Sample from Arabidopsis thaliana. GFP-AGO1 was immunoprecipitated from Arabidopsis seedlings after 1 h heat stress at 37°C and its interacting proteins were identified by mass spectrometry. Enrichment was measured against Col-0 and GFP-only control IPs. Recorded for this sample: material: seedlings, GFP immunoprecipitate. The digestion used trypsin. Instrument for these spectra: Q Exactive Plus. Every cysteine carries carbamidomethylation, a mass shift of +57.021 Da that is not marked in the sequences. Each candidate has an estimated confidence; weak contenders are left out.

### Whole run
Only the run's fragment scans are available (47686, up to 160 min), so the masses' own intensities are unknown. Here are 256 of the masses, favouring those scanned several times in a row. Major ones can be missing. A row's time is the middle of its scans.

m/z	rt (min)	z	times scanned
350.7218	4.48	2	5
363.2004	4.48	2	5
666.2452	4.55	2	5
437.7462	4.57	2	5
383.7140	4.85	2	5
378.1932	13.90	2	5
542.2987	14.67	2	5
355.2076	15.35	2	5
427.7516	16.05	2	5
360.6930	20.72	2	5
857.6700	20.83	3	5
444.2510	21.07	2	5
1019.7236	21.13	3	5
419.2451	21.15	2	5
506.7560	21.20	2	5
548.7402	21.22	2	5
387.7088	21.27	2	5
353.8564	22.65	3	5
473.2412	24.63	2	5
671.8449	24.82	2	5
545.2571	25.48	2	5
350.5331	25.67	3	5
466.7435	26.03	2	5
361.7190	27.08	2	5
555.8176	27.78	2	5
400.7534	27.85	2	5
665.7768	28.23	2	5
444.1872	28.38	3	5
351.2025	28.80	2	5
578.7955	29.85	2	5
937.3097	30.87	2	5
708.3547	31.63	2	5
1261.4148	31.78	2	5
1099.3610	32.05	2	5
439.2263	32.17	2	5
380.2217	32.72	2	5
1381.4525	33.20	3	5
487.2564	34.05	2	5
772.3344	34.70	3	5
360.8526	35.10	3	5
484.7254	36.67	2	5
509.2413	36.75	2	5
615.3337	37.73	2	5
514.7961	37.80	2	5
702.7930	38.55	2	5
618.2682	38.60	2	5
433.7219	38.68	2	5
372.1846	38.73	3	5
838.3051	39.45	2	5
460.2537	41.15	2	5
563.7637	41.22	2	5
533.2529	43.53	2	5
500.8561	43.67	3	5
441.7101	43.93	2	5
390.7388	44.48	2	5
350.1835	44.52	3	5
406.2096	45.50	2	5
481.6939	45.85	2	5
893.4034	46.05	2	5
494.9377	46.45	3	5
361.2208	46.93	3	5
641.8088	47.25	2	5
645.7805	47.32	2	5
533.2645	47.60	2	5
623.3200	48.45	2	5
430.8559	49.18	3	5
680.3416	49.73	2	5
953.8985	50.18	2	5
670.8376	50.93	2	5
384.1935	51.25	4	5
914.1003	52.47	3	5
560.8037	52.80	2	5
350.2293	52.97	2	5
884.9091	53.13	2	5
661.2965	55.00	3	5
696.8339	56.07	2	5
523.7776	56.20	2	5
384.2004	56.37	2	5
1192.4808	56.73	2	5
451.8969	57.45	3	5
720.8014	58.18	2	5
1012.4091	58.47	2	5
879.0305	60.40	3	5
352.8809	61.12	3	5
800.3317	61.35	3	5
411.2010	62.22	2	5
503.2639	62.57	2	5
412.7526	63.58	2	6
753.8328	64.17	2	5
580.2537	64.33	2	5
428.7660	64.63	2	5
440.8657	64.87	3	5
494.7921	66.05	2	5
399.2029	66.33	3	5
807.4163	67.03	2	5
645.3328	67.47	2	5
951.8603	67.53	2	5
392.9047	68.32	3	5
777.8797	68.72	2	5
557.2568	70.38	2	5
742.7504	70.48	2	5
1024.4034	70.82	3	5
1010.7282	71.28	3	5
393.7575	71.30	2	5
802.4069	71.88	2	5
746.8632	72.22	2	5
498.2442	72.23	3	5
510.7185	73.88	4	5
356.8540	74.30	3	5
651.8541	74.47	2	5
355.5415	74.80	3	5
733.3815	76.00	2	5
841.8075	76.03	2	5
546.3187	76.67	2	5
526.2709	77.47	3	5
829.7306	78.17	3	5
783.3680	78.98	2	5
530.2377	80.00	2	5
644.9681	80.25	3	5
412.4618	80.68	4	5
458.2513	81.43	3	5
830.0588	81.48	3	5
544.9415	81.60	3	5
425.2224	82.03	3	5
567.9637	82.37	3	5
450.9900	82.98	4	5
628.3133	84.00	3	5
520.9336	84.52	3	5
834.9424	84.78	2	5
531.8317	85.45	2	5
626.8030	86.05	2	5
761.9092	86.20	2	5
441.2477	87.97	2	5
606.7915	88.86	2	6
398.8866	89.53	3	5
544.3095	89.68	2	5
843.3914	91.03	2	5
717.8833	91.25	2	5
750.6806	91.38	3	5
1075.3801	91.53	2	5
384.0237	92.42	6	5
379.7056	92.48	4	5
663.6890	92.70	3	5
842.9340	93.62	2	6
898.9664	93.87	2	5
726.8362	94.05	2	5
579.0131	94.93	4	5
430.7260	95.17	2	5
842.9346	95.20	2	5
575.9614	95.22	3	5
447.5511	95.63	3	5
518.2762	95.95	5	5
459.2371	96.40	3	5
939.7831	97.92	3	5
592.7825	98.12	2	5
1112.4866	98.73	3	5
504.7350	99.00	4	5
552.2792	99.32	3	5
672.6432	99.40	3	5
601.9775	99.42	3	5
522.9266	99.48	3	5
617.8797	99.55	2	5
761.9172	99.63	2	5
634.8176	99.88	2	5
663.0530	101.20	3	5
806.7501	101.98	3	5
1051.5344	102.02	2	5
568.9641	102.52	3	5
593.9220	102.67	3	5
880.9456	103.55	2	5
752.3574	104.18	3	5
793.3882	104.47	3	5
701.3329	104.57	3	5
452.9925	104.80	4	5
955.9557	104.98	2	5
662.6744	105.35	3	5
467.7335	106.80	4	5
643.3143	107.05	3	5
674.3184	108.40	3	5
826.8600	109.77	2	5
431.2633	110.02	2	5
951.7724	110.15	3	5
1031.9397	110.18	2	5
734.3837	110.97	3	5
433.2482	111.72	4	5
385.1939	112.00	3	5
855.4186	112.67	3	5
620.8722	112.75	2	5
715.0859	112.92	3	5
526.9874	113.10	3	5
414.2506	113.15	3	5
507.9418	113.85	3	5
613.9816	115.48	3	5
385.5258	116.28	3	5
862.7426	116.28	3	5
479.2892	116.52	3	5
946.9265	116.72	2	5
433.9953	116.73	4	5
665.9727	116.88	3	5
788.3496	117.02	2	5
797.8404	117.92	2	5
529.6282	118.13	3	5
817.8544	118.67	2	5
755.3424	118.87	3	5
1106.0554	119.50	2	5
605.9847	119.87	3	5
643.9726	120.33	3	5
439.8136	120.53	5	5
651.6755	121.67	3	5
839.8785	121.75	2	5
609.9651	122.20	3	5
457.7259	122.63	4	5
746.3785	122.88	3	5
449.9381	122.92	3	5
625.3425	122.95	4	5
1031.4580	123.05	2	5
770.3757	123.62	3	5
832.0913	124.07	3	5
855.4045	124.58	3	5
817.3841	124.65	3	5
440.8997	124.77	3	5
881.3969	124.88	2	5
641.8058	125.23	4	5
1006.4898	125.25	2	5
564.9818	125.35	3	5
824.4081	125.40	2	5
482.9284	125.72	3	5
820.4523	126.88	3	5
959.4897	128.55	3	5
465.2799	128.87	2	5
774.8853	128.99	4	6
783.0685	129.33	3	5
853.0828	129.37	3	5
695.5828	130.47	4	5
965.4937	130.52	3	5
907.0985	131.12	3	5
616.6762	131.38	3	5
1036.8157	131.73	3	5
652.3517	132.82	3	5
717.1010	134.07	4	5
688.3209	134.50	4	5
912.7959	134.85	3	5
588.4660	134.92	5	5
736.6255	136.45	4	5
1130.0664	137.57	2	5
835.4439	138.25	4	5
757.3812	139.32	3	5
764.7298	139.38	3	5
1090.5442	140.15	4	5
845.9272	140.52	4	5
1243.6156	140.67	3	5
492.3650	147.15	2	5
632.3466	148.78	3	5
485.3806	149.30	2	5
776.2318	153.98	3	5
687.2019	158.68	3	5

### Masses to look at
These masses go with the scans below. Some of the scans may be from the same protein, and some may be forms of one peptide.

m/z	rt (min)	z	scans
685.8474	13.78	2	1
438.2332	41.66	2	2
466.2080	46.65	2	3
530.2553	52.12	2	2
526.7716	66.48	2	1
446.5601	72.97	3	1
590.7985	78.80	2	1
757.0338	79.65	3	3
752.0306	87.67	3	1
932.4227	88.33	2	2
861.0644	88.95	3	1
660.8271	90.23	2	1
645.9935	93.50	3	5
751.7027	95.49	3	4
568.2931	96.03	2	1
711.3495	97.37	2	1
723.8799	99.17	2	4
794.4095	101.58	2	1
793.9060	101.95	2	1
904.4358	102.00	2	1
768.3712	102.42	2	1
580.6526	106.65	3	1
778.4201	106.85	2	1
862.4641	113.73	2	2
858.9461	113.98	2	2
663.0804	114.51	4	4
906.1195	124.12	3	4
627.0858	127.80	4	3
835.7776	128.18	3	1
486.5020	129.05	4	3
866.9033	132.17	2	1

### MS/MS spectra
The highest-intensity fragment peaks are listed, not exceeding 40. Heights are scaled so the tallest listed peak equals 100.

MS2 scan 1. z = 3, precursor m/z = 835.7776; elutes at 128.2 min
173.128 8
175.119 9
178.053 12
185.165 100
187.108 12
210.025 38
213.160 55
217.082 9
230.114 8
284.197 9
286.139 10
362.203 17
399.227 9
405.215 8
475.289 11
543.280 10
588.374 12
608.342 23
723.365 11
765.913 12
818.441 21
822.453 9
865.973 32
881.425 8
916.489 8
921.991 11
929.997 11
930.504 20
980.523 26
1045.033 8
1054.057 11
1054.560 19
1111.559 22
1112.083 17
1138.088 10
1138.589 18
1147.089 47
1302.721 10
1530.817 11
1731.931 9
Interpretation: LVADFTQSLNNAEEEKKLLSQK
Probability: 99%
Source protein: COP1-interactive protein 1 (CIP1, F4JZY1)
Marked peaks: 185.17 [a2] | 213.16 [b2] | 1147.09 [y20²⁺] | 865.97 [y15²⁺] | 980.52 [y17²⁺] | 1111.56 [y19²⁺] | 930.50 [y16²⁺ M+1] | 1054.56 [y18²⁺ M+1] | 1138.59 [y20-NH3²⁺] | 362.20 [y3] | 765.91 [y13²⁺] | 588.37 [y5] | 1054.06 [y18²⁺] | 1530.82 [y13] | 475.29 [y4] | 930.00 [y16²⁺] | 1138.09 [y20-H2O²⁺] | 286.14 [int VAD] | 1302.72 [y11] | 284.20 [b3] | 822.45 [y14²⁺] | 399.23 [b4] | 230.11 [int TQ]

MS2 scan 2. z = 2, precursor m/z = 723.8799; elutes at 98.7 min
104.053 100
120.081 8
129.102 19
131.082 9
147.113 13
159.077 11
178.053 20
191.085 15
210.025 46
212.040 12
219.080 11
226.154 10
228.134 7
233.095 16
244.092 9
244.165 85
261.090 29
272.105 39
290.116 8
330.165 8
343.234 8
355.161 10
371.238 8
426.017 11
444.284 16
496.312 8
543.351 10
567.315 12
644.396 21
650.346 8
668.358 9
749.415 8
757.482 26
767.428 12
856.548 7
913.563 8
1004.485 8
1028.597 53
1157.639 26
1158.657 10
Interpretation: ITDLESQVSEAVR
Probability: 60%
Runners-up: another sequence or form, 40%
Source protein: Kinesin-like protein KIN-14A (KIN14A, Q9LX99), if the peptide is right
Marked peaks: 330.17 [b3] | 1004.49 [y9]

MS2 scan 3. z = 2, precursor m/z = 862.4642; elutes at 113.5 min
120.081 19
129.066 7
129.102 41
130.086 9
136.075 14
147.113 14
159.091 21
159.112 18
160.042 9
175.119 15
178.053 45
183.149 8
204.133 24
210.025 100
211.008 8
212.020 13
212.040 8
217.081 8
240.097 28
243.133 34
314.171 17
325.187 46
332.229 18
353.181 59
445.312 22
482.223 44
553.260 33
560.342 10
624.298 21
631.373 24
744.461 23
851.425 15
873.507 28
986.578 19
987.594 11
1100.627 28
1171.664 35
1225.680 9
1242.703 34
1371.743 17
Interpretation: (-17.03)-QQIEAANLEIADLKGK
Probability: 99%
Source protein: COP1-interactive protein 1 (CIP1, F4JZY1)
Marked peaks: 353.18 [b3] | 325.19 [a3] | 482.22 [b4] | 129.10 [y1-H2O] | 1171.66 [y11] | 1242.70 [y12] | 243.13 [int IE] | 553.26 [b5] | 1100.63 [y10] | 240.10 [b2] | 873.51 [y8] | 631.37 [y6] | 204.13 [y2] | 744.46 [y7] | 445.31 [y4] | 624.30 [b6] | 986.58 [y9] | 332.23 [y3] | 314.17 [int IEA] | 1371.74 [y13] | 851.43 [b8] | 147.11 [y1] | 560.34 [y5] | 130.09 [y1-NH3] | 1225.68 [y12-NH3]

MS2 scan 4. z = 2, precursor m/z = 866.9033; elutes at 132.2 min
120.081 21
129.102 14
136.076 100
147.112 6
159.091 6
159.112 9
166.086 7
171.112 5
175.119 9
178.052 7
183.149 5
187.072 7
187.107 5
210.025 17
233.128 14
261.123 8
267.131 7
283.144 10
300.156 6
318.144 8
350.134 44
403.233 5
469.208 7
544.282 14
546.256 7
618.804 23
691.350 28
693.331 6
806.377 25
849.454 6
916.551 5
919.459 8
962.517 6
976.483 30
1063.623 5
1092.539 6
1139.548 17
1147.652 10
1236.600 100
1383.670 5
Interpretation: ADYFPYGIDFGGPTGR
Probability: 99%
Source protein: GDSL esterase/lipase At1g29660 (At1g29660, Q9C7N5)
Marked peaks: 1236.60 [y12] | 136.08 [imm. Y] | 350.13 [b3] | 976.48 [y10] | 691.35 [y7] | 806.38 [y8] | 618.80 [y12²⁺] | 120.08 [imm. F] | 1139.55 [y11] | 544.28 [y6] | 233.13 [int PY-CO] | 175.12 [y1] | 919.46 [y9] | 318.14 [int PYG] | 261.12 [int PY] | 546.26 [int PYGID] | 187.07 [b2] | 171.11 [int GI] | 1383.67 [y13]

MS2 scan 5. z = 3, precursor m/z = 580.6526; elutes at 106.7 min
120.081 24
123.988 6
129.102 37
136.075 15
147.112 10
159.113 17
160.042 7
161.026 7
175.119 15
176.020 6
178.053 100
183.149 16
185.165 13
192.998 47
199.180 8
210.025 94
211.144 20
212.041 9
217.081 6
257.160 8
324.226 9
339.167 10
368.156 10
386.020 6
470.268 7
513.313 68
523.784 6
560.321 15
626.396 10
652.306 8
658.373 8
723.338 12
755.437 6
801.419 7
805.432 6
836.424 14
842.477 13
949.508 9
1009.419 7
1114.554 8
Interpretation: NKGFLPSGPSEIPIQR
Probability: 90%
Source protein: Sterol 3-beta-glucosyltransferase UGT80A2 (UGT80A2, Q9M8Z7)
Marked peaks: 513.31 [y4] | 120.08 [imm. F] | 560.32 [b5] | 175.12 [y1] | 842.48 [y7] | 626.40 [y5] | 339.17 [int PSGP] | 324.23 [int IPI] | 257.16 [y4²⁺] | 1114.55 [b11] | 801.42 [b8] | 470.27 [y8²⁺] | 755.44 [y6]

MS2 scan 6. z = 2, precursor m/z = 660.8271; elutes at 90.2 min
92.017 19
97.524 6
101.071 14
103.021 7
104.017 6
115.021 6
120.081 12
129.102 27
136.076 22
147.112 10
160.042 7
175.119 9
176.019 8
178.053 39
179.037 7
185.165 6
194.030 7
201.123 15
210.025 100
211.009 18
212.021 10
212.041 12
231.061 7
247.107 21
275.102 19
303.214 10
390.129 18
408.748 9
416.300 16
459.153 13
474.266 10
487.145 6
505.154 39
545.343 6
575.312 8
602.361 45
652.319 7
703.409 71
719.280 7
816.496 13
Interpretation: (-17.03)-QYDDLTGEIRK
Probability: 99%
Source protein: COP1-interactive protein 1 (CIP1, F4JZY1)
Marked peaks: 703.41 [y6] | 602.36 [y5] | 505.15 [b4] | 129.10 [y1-H2O] | 136.08 [imm. Y] | 247.11 [a2] | 275.10 [b2] | 390.13 [b3] | 416.30 [y3] | 101.07 [imm. Q] | 816.50 [y7] | 303.21 [y2] | 147.11 [y1] | 408.75 [y7²⁺] | 652.32 [p-NH3²⁺] | 231.06 [int DD] | 719.28 [b6] | 545.34 [y4] | 487.15 [b4-H2O]

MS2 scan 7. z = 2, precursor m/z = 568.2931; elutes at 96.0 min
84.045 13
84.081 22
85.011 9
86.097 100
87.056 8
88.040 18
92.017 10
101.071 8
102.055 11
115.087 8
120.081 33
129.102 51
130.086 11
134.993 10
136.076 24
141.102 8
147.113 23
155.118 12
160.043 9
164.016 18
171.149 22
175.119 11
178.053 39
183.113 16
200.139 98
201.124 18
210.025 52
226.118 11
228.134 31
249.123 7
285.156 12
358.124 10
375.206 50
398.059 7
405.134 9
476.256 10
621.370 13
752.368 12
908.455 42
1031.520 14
Interpretation: NLGVEFTPMK
Probability: 99%
Source protein: NAD-dependent epimerase/dehydratase domain-containing protein (At1g09490, A0A178WBP0)
Marked peaks: 86.10 [imm. L/I] | 200.14 [a2] | 129.10 [y1-H2O] | 375.21 [y3] | 908.46 [y8] | 120.08 [imm. F] | 228.13 [b2] | 147.11 [y1] | 84.08 [imm. K-NH3] | 84.05 [imm. E-H2O] | 752.37 [y6] | 285.16 [b3] | 102.06 [imm. E] | 130.09 [y1-NH3] | 476.26 [y4] | 87.06 [a1] | 249.12 [int FT]

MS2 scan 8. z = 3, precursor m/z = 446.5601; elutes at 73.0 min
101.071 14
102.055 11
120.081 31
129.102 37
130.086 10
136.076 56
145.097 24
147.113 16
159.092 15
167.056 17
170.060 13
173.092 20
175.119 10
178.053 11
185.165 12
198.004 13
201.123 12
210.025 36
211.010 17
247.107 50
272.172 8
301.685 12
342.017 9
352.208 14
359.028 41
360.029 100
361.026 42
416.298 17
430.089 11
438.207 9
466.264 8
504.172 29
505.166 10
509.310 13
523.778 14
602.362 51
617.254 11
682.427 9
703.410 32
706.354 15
Against scan 6, the neutral mass is about 17.02 Da heavier. The peaks in common include that scan's y1, y3, y5 and y6.
Interpretation: QYDDLTGEIRK
Probability: 99%
Source protein: COP1-interactive protein 1 (CIP1, F4JZY1)
Marked peaks: 136.08 [imm. Y] | 602.36 [y5] | 129.10 [y1-H2O] | 703.41 [y6] | 504.17 [b4-H2O] | 416.30 [y3] | 147.11 [y1] | 352.21 [y6²⁺] | 101.07 [a1] | 523.78 [y9²⁺] | 301.69 [y5²⁺] | 102.06 [imm. E] | 617.25 [b5-H2O] | 130.09 [y1-NH3] | 466.26 [y8²⁺]

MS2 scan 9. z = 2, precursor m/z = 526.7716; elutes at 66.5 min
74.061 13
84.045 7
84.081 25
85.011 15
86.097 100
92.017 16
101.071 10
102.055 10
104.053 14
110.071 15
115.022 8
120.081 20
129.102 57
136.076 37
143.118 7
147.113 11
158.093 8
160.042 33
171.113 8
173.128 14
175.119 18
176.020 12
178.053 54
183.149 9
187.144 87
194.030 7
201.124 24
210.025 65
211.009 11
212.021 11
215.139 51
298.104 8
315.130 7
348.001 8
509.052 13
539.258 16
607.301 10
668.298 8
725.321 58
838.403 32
Interpretation: TLIGEGSYGR
Probability: 99%
Source protein: non-specific serine/threonine protein kinase (At1g48210, A0A384KW53)
Marked peaks: 86.10 [imm. L/I] | 187.14 [a2] | 725.32 [y7] | 215.14 [b2] | 136.08 [imm. Y] | 838.40 [y8] | 175.12 [y1] | 539.26 [y5] | 74.06 [a1] | 102.06 [imm. E] | 668.30 [y6] | 171.11 [int IG] | 158.09 [y1-NH3] | 143.12 [int IG-CO] | 84.05 [imm. E-H2O]

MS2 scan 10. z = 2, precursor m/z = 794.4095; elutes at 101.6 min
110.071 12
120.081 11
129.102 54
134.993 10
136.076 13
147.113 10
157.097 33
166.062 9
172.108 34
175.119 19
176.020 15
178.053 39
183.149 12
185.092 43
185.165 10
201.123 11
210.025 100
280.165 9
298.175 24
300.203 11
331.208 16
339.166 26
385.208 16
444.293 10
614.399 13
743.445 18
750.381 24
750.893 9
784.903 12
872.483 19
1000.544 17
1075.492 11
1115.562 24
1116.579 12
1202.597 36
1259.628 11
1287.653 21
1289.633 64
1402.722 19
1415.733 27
Interpretation: SPLSSDQEEGLLGVR with an M+1 precursor
Probability: 99%
Source protein: ATP synthase subunit gamma, mitochondrial (ATPC, Q96250)
Marked peaks: 1289.63 [y12] | 185.09 [b2] | 1202.60 [y11] | 157.10 [a2] | 750.38 [y14²⁺] | 298.18 [b3] | 1115.56 [y10] | 175.12 [y1] | 1402.72 [y13] | 872.48 [y8] | 743.45 [y7] | 1000.54 [y9] | 385.21 [b4] | 331.21 [y3] | 614.40 [y6] | 784.90 [p-H2O²⁺] | 201.12 [int LS] | 444.29 [y4] | 280.17 [b3-H2O]

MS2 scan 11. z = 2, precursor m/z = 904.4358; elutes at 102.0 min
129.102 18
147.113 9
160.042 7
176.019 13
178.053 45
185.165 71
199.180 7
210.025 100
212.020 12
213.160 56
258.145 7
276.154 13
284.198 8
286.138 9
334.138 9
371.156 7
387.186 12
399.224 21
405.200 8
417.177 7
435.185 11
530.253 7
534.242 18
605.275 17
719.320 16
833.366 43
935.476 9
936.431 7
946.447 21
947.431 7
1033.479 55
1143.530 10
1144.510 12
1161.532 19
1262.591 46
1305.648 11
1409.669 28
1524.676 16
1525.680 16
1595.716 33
Relative to scan 1, the neutral mass is about 697.45 Da lighter. Recurring here: scan 1's b2, b3 and b4. Moved by the same mass: that scan's y11 to 605.28 (y5 here), y13 to 833.37 (y7 here).
Interpretation: LVADFTQSLNNAEEEK
Probability: 99%
Source protein: COP1-interactive protein 1 (CIP1, F4JZY1)
Marked peaks: 185.17 [a2] | 213.16 [b2] | 1033.48 [y9] | 1262.59 [y11] | 833.37 [y7] | 1595.72 [y14] | 1409.67 [y12] | 946.45 [y8] | 399.22 [b4] | 1161.53 [y10] | 129.10 [y1-H2O] | 534.24 [y4] | 605.28 [y5] | 1525.68 [y13 M+1] | 719.32 [y6] | 1524.68 [y13] | 276.15 [y2] | 1144.51 [y10-NH3] | 387.19 [y3-H2O] | 435.19 [int ADFT] | 1143.53 [y10-H2O] | 334.14 [int ADF] | 147.11 [y1] | 286.14 [int VAD] | 405.20 [y3] | 284.20 [b3] | 258.15 [y2-H2O]

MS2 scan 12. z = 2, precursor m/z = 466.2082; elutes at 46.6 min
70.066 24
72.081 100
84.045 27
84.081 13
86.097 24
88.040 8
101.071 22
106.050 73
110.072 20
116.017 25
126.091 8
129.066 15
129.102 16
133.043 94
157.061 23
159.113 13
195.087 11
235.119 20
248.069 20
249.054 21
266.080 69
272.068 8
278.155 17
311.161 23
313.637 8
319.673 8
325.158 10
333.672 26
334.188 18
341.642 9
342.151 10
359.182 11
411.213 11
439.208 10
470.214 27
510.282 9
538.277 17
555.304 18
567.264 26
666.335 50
Interpretation: VPHGFQCS
Probability: 99%
Source protein: At2g45180 (At2g45180, Q42044)
Marked peaks: 72.08 [imm. V] | 133.04 [imm. C(cam)] | 106.05 [y1] | 266.08 [y2] | 666.34 [b6] | 84.05 [imm. Q-NH3] | 470.21 [int HGFQ] | 333.67 [b6²⁺] | 567.26 [int PHGFQ] | 70.07 [imm. P] | 101.07 [imm. Q] | 248.07 [y2-H2O] | 235.12 [int PH] | 110.07 [imm. H] | 334.19 [b3] | 538.28 [b5] | 195.09 [int HG] | 439.21 [int PHGF] | 325.16 [b6-NH3²⁺] | 510.28 [a5] | 88.04 [y1-H2O]

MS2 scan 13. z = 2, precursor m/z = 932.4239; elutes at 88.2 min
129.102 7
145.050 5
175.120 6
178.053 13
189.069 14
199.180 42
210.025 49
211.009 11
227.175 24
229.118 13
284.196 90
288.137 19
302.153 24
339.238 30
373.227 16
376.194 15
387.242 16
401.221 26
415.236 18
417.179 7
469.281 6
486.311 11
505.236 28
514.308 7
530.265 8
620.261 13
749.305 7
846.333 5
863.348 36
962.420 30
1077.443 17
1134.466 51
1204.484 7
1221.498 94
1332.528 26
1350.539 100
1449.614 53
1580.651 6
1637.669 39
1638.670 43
Interpretation: ILGMVESGDVNEDESNR
Probability: 99%
Source protein: COP1-interactive protein 1 (CIP1, F4JZY1)
Marked peaks: 1350.54 [y12] | 1221.50 [y11] | 284.20 [b3] | 1449.61 [y13] | 1134.47 [y10] | 1638.67 [y15 M+1] | 199.18 [a2] | 1637.67 [y15] | 863.35 [y7] | 962.42 [y8] | 505.24 [y4] | 401.22 [int LGMV] | 1332.53 [y12-H2O] | 227.18 [b2] | 302.15 [int LGM] | 288.14 [int GMV] | 415.24 [b4] | 1077.44 [y9] | 387.24 [a4] | 376.19 [y3] | 189.07 [int GM] | 229.12 [int VE] | 620.26 [y5] | 486.31 [a5] | 749.31 [y6] | 514.31 [b5] | 417.18 [int GMVE] | 1580.65 [y14] | 175.12 [y1]

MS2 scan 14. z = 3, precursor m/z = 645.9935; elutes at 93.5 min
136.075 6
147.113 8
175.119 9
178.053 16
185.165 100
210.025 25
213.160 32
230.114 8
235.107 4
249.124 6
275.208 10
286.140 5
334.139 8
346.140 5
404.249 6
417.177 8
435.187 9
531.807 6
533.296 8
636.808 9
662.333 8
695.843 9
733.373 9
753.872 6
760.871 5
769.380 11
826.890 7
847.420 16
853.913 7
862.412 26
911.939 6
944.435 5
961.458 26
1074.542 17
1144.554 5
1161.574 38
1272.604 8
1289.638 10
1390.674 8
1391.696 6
Relative to scan 11, this peptide measures about 128.10 Da heavier. Shared peaks include that scan's b2 and y1. Moved by the same mass: that scan's y2 to 404.25 (y3 here), y3 to 533.30 (y4 here), y4 to 662.33 (y5 here), y5 to 733.37 (y6 here), y6 to 847.42 (y7 here).
Interpretation: LVADFTQSLNNAEEEKK
Probability: 99%
Source protein: COP1-interactive protein 1 (CIP1, F4JZY1)
Marked peaks: 185.17 [a2] | 1161.57 [y10] | 213.16 [b2] | 862.41 [y15²⁺] | 961.46 [y8] | 1074.54 [y9] | 847.42 [y7] | 769.38 [y13²⁺] | 1289.64 [y11] | 275.21 [y2] | 695.84 [y12²⁺] | 636.81 [y11-NH3²⁺] | 435.19 [int ADFT] | 733.37 [y6] | 1272.60 [y11-NH3] | 662.33 [y5] | 334.14 [int ADF] | 147.11 [y1] | 533.30 [y4] | 1390.67 [y12] | 230.11 [int TQ] | 826.89 [y14²⁺] | 911.94 [y16²⁺] | 404.25 [y3] | 249.12 [int FT] | 1144.55 [y10-NH3] | 760.87 [y13-NH3²⁺] | 944.44 [y8-NH3] | 286.14 [int VAD]

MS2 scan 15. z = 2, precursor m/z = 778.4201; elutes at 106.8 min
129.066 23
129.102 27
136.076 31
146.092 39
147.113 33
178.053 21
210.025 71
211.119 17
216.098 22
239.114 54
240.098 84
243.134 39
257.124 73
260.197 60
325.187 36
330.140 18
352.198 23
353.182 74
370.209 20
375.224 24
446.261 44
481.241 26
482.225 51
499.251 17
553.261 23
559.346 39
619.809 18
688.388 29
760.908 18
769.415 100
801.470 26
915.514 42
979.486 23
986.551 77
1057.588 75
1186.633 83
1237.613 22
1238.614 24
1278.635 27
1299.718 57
Interpretation: QQIEAANLEIADLK
Probability: 99%
Source protein: COP1-interactive protein 1 (CIP1, F4JZY1)
Marked peaks: 769.42 [p-H2O²⁺] | 240.10 [b2-NH3] | 1186.63 [y11] | 986.55 [y9] | 1057.59 [y10] | 353.18 [b3-NH3] | 257.12 [b2] | 260.20 [y2] | 1299.72 [y12] | 239.11 [b2-H2O] | 482.23 [b4-NH3] | 446.26 [y4] | 915.51 [y8] | 559.35 [y5] | 243.13 [int IE] | 147.11 [y1] | 688.39 [y6] | 129.10 [y1-H2O] | 1278.64 [b12-H2O] | 801.47 [y7] | 481.24 [b4-H2O] | 375.22 [y3] | 352.20 [b3-H2O] | 553.26 [b5-NH3] | 979.49 [b9-H2O] | 370.21 [b3] | 499.25 [b4]

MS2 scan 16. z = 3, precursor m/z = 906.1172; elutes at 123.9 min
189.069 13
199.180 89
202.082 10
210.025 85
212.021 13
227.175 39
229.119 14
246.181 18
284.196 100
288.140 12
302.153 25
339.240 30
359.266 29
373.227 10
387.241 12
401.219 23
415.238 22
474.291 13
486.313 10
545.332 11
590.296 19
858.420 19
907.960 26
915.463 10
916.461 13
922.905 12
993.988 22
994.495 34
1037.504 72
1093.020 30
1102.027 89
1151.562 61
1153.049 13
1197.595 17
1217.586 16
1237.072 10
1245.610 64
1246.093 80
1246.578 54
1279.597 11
Against scan 13, the neutral mass is about 852.50 Da heavier. Shared peaks include scan 13's b2, b3 and b4.
Interpretation: ILGMVESGDVNEDESNRQVVADLVK
Probability: 99%
Source protein: COP1-interactive protein 1 (CIP1, F4JZY1)
Marked peaks: 284.20 [b3] | 199.18 [a2] | 1102.03 [y20²⁺] | 1037.50 [y19²⁺] | 1151.56 [y21²⁺] | 227.18 [b2] | 994.50 [y18²⁺ M+1] | 1093.02 [y20-H2O²⁺] | 359.27 [y3] | 907.96 [y16²⁺] | 302.15 [int LGM] | 401.22 [int LGMV] | 415.24 [b4] | 993.99 [y18²⁺] | 858.42 [y15²⁺] | 246.18 [y2] | 229.12 [int VE] | 474.29 [y4] | 189.07 [int GM] | 387.24 [a4] | 545.33 [y5] | 1237.07 [y23-NH3²⁺] | 202.08 [int SN]

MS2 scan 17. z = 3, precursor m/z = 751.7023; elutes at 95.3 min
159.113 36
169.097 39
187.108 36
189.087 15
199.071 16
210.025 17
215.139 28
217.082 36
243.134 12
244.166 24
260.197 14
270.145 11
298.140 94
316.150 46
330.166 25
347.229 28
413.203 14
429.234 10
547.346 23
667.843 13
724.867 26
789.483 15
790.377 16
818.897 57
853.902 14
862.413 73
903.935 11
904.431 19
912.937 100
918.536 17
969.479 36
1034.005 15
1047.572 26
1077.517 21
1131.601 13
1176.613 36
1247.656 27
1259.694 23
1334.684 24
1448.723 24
Interpretation: VSELTSGMNSAEEENKSLSLK
Probability: 99%
Source protein: COP1-interactive protein 1 (CIP1, F4JZY1)
Marked peaks: 912.94 [y17²⁺] | 298.14 [b3-H2O] | 862.41 [y16²⁺] | 818.90 [y15²⁺] | 316.15 [b3] | 169.10 [b2-H2O] | 969.48 [y18²⁺] | 217.08 [int SE] | 159.11 [a2] | 1176.61 [y10] | 187.11 [b2] | 347.23 [y3] | 215.14 [int LT] | 1247.66 [y11] | 1047.57 [y9] | 724.87 [y13²⁺] | 330.17 [int SEL] | 1334.68 [y12] | 1448.72 [y13] | 547.35 [y5] | 1077.52 [y20²⁺] | 904.43 [y17-NH3²⁺] | 199.07 [int SE-H2O] | 789.48 [y7] | 1034.01 [y19²⁺] | 189.09 [int TS] | 260.20 [y2] | 853.90 [y16-NH3²⁺] | 667.84 [y12²⁺] | 243.13 [int EL] | 903.94 [y17-H2O²⁺] | 429.23 [b4]

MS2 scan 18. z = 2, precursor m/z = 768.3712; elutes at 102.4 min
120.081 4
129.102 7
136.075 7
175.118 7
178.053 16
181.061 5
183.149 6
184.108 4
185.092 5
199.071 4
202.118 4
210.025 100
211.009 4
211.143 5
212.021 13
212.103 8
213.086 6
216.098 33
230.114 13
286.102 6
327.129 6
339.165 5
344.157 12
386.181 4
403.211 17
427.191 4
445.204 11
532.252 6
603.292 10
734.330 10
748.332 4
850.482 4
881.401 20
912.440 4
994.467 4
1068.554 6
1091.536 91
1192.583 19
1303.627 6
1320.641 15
Interpretation: SQQTPIFMAEPMR
Probability: 99%
Source protein: Phototropin-1 (PHOT1, O48963)
Marked peaks: 1091.54 [y9] | 216.10 [b2] | 881.40 [y7] | 1192.58 [y10] | 403.21 [y3] | 1320.64 [y11] | 230.11 [int QT] | 344.16 [b3] | 445.20 [b4] | 734.33 [y6] | 603.29 [y5] | 212.10 [int QT-H2O] | 175.12 [y1] | 183.15 [int PI-CO] | 327.13 [b3-NH3] | 532.25 [y4] | 211.14 [int PI] | 427.19 [b4-H2O] | 202.12 [int QT-CO] | 199.07 [b2-NH3] | 386.18 [y3-NH3] | 120.08 [imm. F]

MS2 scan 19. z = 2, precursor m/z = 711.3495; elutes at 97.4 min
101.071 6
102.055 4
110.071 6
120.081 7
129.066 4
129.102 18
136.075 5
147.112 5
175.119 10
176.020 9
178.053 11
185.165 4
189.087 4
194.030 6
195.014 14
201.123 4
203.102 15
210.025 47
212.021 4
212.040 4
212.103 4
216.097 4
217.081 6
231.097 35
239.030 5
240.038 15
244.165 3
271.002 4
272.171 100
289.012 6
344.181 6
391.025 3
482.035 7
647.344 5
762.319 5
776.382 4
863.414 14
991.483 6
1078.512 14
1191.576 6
Interpretation: TELSQSELFDPR
Probability: 99%
Source protein: Eukaryotic peptide chain release factor subunit 1-2 (ERF1-2, Q9LPV8) (or a close relative)
Marked peaks: 272.17 [y2] | 231.10 [b2] | 203.10 [a2] | 863.41 [y7] | 1078.51 [y9] | 175.12 [y1] | 120.08 [imm. F] | 991.48 [y8] | 101.07 [imm. Q] | 217.08 [int SE] | 344.18 [b3] | 647.34 [y5] | 189.09 [int SE-CO] | 102.06 [imm. E] | 201.12 [int LS] | 216.10 [int SQ]

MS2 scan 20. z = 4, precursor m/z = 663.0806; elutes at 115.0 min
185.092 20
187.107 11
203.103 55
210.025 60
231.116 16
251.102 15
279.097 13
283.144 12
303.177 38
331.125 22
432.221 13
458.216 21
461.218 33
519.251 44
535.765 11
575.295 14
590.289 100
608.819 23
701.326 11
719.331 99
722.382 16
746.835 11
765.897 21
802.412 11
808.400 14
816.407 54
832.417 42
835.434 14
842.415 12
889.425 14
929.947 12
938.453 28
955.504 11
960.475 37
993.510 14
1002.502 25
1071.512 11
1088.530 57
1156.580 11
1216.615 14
Interpretation: TTSDQLKDETSNLKQQLEASEQR
Probability: 99%
Source protein: COP1-interactive protein 1 (CIP1, F4JZY1)
Marked peaks: 590.29 [y5] | 719.33 [y6] | 1088.53 [y9] | 203.10 [b2] | 519.25 [y4] | 832.42 [y7] | 303.18 [y2] | 960.48 [y8] | 938.45 [y16²⁺] | 1002.50 [y17²⁺] | 608.82 [y10²⁺] | 331.13 [int SDQ] | 765.90 [y13²⁺] | 185.09 [b2-H2O] | 722.38 [y12²⁺] | 1216.62 [y10] | 889.43 [b8] | 993.51 [y17-H2O²⁺] | 432.22 [y3] | 929.95 [y16-NH3²⁺] | 701.33 [y6-H2O] | 1071.51 [y9-NH3] | 535.77 [y9-H2O²⁺]

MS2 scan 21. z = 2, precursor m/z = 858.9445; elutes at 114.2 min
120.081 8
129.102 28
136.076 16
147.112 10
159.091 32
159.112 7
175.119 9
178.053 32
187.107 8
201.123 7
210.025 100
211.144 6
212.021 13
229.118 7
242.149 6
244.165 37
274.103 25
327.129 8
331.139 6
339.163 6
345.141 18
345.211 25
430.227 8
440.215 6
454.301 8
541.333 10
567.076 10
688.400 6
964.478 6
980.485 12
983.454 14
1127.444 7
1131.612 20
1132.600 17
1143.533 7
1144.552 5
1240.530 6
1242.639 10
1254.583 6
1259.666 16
Interpretation: TGDALQSQDIFSPIPK
Probability: 99%
Source protein: Kinesin-like protein KIN-14A (KIN14A, Q9LX99)
Marked peaks: 244.17 [y2] | 129.10 [y1-H2O] | 274.10 [b3] | 1131.61 [y10] | 345.14 [b4] | 1259.67 [y11] | 541.33 [y5] | 1242.64 [y11-NH3] | 147.11 [y1] | 327.13 [b4-H2O] | 454.30 [y4] | 120.08 [imm. F] | 688.40 [y6] | 440.22 [b5-H2O]

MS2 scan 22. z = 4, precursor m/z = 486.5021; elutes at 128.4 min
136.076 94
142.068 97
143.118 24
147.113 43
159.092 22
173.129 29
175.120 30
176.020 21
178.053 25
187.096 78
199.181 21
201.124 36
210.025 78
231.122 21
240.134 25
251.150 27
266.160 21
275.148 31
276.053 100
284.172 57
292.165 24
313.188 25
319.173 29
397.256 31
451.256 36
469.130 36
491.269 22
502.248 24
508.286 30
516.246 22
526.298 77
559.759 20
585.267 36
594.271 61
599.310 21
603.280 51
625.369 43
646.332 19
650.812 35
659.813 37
Interpretation: YKEKESEHSSLVELHK
Probability: 99%
Source protein: COP1-interactive protein 1 (CIP1, F4JZY1)
Marked peaks: 136.08 [imm. Y] | 526.30 [y4] | 594.27 [b10-H2O²⁺] | 284.17 [y2] | 603.28 [b10²⁺] | 147.11 [y1] | 625.37 [y5] | 659.81 [b11²⁺] | 201.12 [int SL] | 650.81 [b11-H2O²⁺] | 397.26 [y3] | 508.29 [y4-H2O] | 173.13 [int SL-CO] | 251.15 [int LH] | 313.19 [y5²⁺] | 292.17 [b2] | 516.25 [b8²⁺] | 266.16 [y2-H2O] | 559.76 [b9²⁺]

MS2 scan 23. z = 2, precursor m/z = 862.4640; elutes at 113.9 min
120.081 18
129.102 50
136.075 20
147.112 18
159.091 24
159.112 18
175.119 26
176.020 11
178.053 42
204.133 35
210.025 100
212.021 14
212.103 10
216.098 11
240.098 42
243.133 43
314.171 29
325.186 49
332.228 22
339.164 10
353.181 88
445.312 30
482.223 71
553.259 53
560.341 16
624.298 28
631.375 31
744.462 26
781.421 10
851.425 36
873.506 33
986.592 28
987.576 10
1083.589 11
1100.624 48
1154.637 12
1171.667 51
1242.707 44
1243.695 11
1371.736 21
The same precursor as scan 3 and at about the same time. The peaks in common include that scan's y6, y7, y8, y9, y10, y11, y12 and y13.
Interpretation: (-17.03)-QQIEAANLEIADLKGK
Probability: 99%
Source protein: COP1-interactive protein 1 (CIP1, F4JZY1)
Marked peaks: 353.18 [b3] | 482.22 [b4] | 553.26 [b5] | 1171.67 [y11] | 129.10 [y1-H2O] | 325.19 [a3] | 1100.62 [y10] | 1242.71 [y12] | 243.13 [int IE] | 240.10 [b2] | 851.43 [b8] | 204.13 [y2] | 873.51 [y8] | 631.38 [y6] | 445.31 [y4] | 314.17 [int IEA] | 986.59 [y9] | 624.30 [b6] | 744.46 [y7] | 332.23 [y3] | 1371.74 [y13] | 147.11 [y1] | 560.34 [y5] | 1154.64 [y11-NH3] | 1083.59 [y10-NH3] | 212.10 [a2]

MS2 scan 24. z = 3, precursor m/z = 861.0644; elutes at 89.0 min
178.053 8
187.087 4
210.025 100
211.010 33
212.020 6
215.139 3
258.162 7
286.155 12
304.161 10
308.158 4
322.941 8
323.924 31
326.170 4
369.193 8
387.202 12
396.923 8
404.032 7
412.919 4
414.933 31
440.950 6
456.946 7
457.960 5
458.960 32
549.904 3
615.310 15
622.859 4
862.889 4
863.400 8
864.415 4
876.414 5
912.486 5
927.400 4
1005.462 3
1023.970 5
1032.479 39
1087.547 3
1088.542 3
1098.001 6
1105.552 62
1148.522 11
Interpretation: VWTMPLEGSSSSDKAESSSTNQPR
Probability: 90%
Source protein: Sterol 3-beta-glucosyltransferase UGT80A2 (UGT80A2, Q9M8Z7)
Marked peaks: 1032.48 [y20²⁺] | 286.16 [b2] | 387.20 [b3] | 1148.52 [y22²⁺] | 369.19 [b3-H2O] | 258.16 [a2] | 1098.00 [y21²⁺] | 876.41 [y8] | 1023.97 [y20-NH3²⁺] | 927.40 [y18²⁺] | 862.89 [y17²⁺] | 1005.46 [y9]

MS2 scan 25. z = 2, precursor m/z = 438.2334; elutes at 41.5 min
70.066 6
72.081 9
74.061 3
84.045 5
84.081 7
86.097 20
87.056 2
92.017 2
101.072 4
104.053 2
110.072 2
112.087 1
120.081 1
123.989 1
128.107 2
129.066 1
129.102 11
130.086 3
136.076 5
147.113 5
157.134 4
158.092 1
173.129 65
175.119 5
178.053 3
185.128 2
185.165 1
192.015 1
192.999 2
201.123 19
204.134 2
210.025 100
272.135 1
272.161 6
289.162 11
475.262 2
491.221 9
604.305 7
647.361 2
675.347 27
Interpretation: SIALSDNR
Probability: 99%
Source protein: COP1-interactive protein 1 (CIP1, F4JZY1)
Marked peaks: 173.13 [a2] | 675.35 [y6] | 86.10 [imm. L/I] | 201.12 [b2] | 289.16 [y2] | 491.22 [y4] | 604.31 [y5] | 272.16 [b3] | 175.12 [y1] | 157.13 [int IA-CO] | 185.13 [int IA] | 87.06 [imm. N] | 158.09 [y1-NH3] | 272.14 [y2-NH3] | 112.09 [imm. R-NH3]

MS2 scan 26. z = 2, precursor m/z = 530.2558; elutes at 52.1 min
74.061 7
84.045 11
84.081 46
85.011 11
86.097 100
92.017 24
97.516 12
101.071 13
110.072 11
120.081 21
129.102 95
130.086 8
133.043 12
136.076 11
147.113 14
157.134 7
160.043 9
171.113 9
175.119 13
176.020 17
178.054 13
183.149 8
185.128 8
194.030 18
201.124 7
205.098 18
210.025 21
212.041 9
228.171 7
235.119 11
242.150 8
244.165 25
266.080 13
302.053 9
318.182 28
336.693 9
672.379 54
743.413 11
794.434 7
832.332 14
Interpretation: KVPHGFQCS
Probability: 90%
Source protein: At2g45180 (At2g45180, Q42044)
Marked peaks: 84.08 [imm. K-NH3] | 120.08 [imm. F] | 832.33 [y7] | 266.08 [y2] | 101.07 [imm. Q] | 133.04 [imm. C(cam)] | 110.07 [imm. H] | 84.05 [imm. Q-NH3] | 228.17 [b2] | 794.43 [b7]

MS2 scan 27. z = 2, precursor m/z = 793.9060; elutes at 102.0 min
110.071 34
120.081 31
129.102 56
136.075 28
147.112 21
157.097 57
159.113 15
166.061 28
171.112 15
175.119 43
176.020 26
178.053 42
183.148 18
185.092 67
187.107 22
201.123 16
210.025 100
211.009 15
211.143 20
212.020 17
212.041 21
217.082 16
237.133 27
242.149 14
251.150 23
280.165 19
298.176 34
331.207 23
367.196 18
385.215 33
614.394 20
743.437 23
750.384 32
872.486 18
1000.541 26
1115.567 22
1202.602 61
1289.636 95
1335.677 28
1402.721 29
Interpretation: SPLSSDQEEGLLGVR
Probability: 99%
Source protein: ATP synthase subunit gamma, mitochondrial (ATPC, Q96250)
Marked peaks: 1289.64 [y12] | 185.09 [b2] | 1202.60 [y11] | 157.10 [a2] | 175.12 [y1] | 298.18 [b3] | 385.22 [b4] | 750.38 [y14²⁺] | 1402.72 [y13] | 1000.54 [y9] | 331.21 [y3] | 743.44 [y7] | 1115.57 [y10] | 211.14 [int PL] | 614.39 [y6] | 280.17 [b3-H2O] | 183.15 [int PL-CO] | 872.49 [y8] | 367.20 [b4-H2O] | 201.12 [int LS] | 171.11 [int GL]

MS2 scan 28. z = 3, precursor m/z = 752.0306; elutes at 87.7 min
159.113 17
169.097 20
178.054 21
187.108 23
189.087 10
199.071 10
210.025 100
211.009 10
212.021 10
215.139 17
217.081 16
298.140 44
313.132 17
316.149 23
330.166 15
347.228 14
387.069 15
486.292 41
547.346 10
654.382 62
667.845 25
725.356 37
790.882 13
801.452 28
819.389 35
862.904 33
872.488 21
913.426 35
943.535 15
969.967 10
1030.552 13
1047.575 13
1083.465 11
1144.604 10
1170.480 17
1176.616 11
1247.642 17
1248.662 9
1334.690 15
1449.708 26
Compared with scan 17, this peptide measures about 0.98 Da heavier. The peaks in common include scan 17's b3, y3, y5, y9, y10, y11, y12 and y12²⁺. Moved by the same mass, divided by the ion's charge: that scan's y13 to 1449.71, y13²⁺ to 725.36, y15²⁺ to 819.39, y16²⁺ to 862.90, y17²⁺ to 913.43.
Interpretation: VSELTSGMN(+0.98)SAEEENKSLSLK
Probability: 99%
Source protein: COP1-interactive protein 1 (CIP1, F4JZY1)
Marked peaks: 298.14 [b3-H2O] | 725.36 [y13²⁺] | 913.43 [y17²⁺] | 819.39 [y15²⁺] | 862.90 [y16²⁺] | 1449.71 [y13] | 667.85 [y12²⁺] | 187.11 [b2] | 316.15 [b3] | 169.10 [b2-H2O] | 215.14 [int LT] | 1247.64 [y11] | 159.11 [a2] | 217.08 [int SE] | 330.17 [int SEL] | 1334.69 [y12] | 347.23 [y3] | 1047.58 [y9] | 1030.55 [y9-NH3] | 790.88 [y14²⁺] | 1176.62 [y10] | 969.97 [y18²⁺] | 547.35 [y5] | 189.09 [int TS] | 199.07 [int SE-H2O]

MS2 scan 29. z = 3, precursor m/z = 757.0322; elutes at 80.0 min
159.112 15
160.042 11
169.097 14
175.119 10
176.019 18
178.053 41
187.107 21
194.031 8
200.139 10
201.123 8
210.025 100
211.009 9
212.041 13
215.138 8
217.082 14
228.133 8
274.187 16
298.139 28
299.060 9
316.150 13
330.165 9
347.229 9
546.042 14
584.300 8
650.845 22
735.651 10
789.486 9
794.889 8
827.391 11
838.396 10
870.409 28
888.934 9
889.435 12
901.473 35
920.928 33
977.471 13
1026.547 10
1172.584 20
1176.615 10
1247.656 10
Compared with scan 17, the neutral mass is about 15.99 Da heavier. Shared peaks include that scan's b2, b3, y3, y7, y10 and y11. Shifted by that mass, divided by the ion's charge: that scan's y16²⁺ to 870.41, y17²⁺ to 920.93, y18²⁺ to 977.47.
Interpretation: VSELTSGM(+15.99)NSAEEENKSLSLK
Probability: 90%
Source protein: COP1-interactive protein 1 (CIP1, F4JZY1)
Marked peaks: 920.93 [y17²⁺] | 298.14 [b3-H2O] | 870.41 [y16²⁺] | 187.11 [b2] | 159.11 [a2] | 169.10 [b2-H2O] | 316.15 [b3] | 977.47 [y18²⁺] | 889.44 [y17-CH4SO²⁺ M+1] | 1247.66 [y11] | 1176.62 [y10] | 888.93 [y17-CH4SO²⁺] | 330.17 [int SEL] | 789.49 [y7] | 347.23 [y3]

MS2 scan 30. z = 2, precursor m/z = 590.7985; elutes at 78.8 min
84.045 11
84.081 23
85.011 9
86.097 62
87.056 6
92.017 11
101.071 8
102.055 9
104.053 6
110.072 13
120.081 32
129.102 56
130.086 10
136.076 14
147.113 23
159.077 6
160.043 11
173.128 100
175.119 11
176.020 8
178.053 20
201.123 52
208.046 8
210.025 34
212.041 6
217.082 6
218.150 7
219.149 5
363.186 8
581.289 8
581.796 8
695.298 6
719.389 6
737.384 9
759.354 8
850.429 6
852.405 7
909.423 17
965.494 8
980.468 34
Interpretation: SLAGDGFDTVAK
Probability: 99%
Source protein: Peroxidase 16 (PER16, Q96518)
Marked peaks: 173.13 [a2] | 86.10 [imm. L/I] | 129.10 [y1-H2O] | 201.12 [b2] | 980.47 [y10] | 120.08 [imm. F] | 147.11 [y1] | 84.08 [imm. K-NH3] | 909.42 [y9] | 130.09 [y1-NH3] | 737.38 [y7] | 852.41 [y8] | 218.15 [y2] | 217.08 [int DT]

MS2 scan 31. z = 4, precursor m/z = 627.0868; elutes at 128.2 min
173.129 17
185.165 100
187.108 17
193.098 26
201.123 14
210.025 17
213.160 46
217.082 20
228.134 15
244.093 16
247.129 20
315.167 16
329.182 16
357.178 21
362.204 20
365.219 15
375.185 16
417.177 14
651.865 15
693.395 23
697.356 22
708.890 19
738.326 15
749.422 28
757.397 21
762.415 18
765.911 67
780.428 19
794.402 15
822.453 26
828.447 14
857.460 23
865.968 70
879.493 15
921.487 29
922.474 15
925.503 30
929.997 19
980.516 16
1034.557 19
The same neutral mass as scan 1, in a different charge state and at about the same time. Shared peaks include scan 1's b2, y3, y13²⁺, y14²⁺, y15²⁺, y16²⁺ and y17²⁺.
Interpretation: LVADFTQSLNNAEEEKKLLSQK
Probability: 90%
Source protein: COP1-interactive protein 1 (CIP1, F4JZY1)
Marked peaks: 185.17 [a2] | 865.97 [y15²⁺] | 765.91 [y13²⁺] | 213.16 [b2] | 921.49 [y16-NH3²⁺] | 822.45 [y14²⁺] | 857.46 [y15-NH3²⁺] | 362.20 [y3] | 708.89 [y12²⁺] | 930.00 [y16²⁺] | 173.13 [int SL-CO] | 315.17 [int SLN] | 980.52 [y17²⁺] | 329.18 [int QSL] | 228.13 [int LN] | 651.87 [y11²⁺] | 201.12 [int SL]

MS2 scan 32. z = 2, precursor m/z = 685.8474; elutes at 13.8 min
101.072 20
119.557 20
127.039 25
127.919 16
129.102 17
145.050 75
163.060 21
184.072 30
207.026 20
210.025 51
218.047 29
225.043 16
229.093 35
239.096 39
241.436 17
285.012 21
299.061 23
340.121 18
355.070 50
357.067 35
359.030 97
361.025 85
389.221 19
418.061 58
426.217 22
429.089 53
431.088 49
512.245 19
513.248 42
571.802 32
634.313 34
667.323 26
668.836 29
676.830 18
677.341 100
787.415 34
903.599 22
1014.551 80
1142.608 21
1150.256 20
Interpretation: NNQGGIGRGQGGQK
Probability: 90%
Source protein: Uncharacterized protein (C24_LOCUS7448, A0A5S9WXD5)
Marked peaks: 677.34 [p-NH3²⁺] | 1014.55 [y11] | 229.09 [b2] | 787.42 [y8] | 571.80 [y12²⁺] | 1142.61 [y12] | 101.07 [imm. Q] | 389.22 [y4] | 676.83 [p-H2O²⁺] | 340.12 [b3-NH3] | 129.10 [y1-H2O]

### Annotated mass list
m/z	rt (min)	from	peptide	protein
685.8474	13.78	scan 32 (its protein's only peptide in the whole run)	NNQGGIGRGQGGQK	Uncharacterized protein (A0A5S9WXD5) (rests on one peptide)
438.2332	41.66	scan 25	SIALSDNR	CIP1
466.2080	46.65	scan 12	VPHGFQCS	At2g45180 (Q42044)
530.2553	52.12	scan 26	KVPHGFQCS	At2g45180 (Q42044)
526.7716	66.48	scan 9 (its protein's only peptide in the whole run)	TLIGEGSYGR	non-specific serine/threonine protein kinase (A0A384KW53) (rests on one peptide)
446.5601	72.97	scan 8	QYDDLTGEIRK	CIP1
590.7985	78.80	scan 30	SLAGDGFDTVAK	PER16
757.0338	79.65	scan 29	VSELTSGM(+15.99)NSAEEENKSLSLK	CIP1
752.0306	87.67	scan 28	VSELTSGMN(+0.98)SAEEENKSLSLK	CIP1
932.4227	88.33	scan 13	ILGMVESGDVNEDESNR	CIP1
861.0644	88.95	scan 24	VWTMPLEGSSSSDKAESSSTNQPR	UGT80A2
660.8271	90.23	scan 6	(-17.03)-QYDDLTGEIRK	CIP1
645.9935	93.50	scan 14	LVADFTQSLNNAEEEKK	CIP1
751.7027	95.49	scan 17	VSELTSGMNSAEEENKSLSLK	CIP1
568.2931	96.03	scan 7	NLGVEFTPMK	NAD-dependent epimerase/dehydratase domain-containing protein (A0A178WBP0)
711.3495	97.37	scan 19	TELSQSELFDPR	ERF1-2 (or a close relative)
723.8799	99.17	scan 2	ITDLESQVSEAVR (uncertain)	KIN14A, if the peptide is right
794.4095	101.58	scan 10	SPLSSDQEEGLLGVR with an M+1 precursor	ATPC
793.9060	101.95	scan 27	SPLSSDQEEGLLGVR	ATPC
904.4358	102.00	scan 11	LVADFTQSLNNAEEEK	CIP1
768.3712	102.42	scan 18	SQQTPIFMAEPMR	PHOT1
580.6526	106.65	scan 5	NKGFLPSGPSEIPIQR	UGT80A2
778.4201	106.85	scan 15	QQIEAANLEIADLK	CIP1
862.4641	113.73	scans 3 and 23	(-17.03)-QQIEAANLEIADLKGK	CIP1
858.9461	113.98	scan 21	TGDALQSQDIFSPIPK	KIN14A
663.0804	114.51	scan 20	TTSDQLKDETSNLKQQLEASEQR	CIP1
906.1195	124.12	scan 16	ILGMVESGDVNEDESNRQVVADLVK	CIP1
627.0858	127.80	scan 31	LVADFTQSLNNAEEEKKLLSQK	CIP1
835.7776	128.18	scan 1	LVADFTQSLNNAEEEKKLLSQK	CIP1
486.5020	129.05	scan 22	YKEKESEHSSLVELHK	CIP1
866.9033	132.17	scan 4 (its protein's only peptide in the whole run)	ADYFPYGIDFGGPTGR	At1g29660 (rests on one peptide)

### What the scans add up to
- Scans 1, 3, 6, 8, 11, 13, 14, 15, 16, 17, 20, 22, 23, 25, 28, 29 and 31: 12 peptides of COP1-interactive protein 1 (CIP1, F4JZY1). These scans cover residues 40-64, 76-86, 133-148, 192-199, 252-295, 324-339 and 362-383 of its 1586 residues.
- Scans 5 and 24: 2 peptides of Sterol 3-beta-glucosyltransferase UGT80A2 (UGT80A2, Q9M8Z7). These scans cover residues 80-103 and 259-274 of its 637 residues.
- Scans 12 and 26: 2 peptides of At2g45180 (At2g45180, Q42044). These scans cover residues 126-134 of its 134 residues.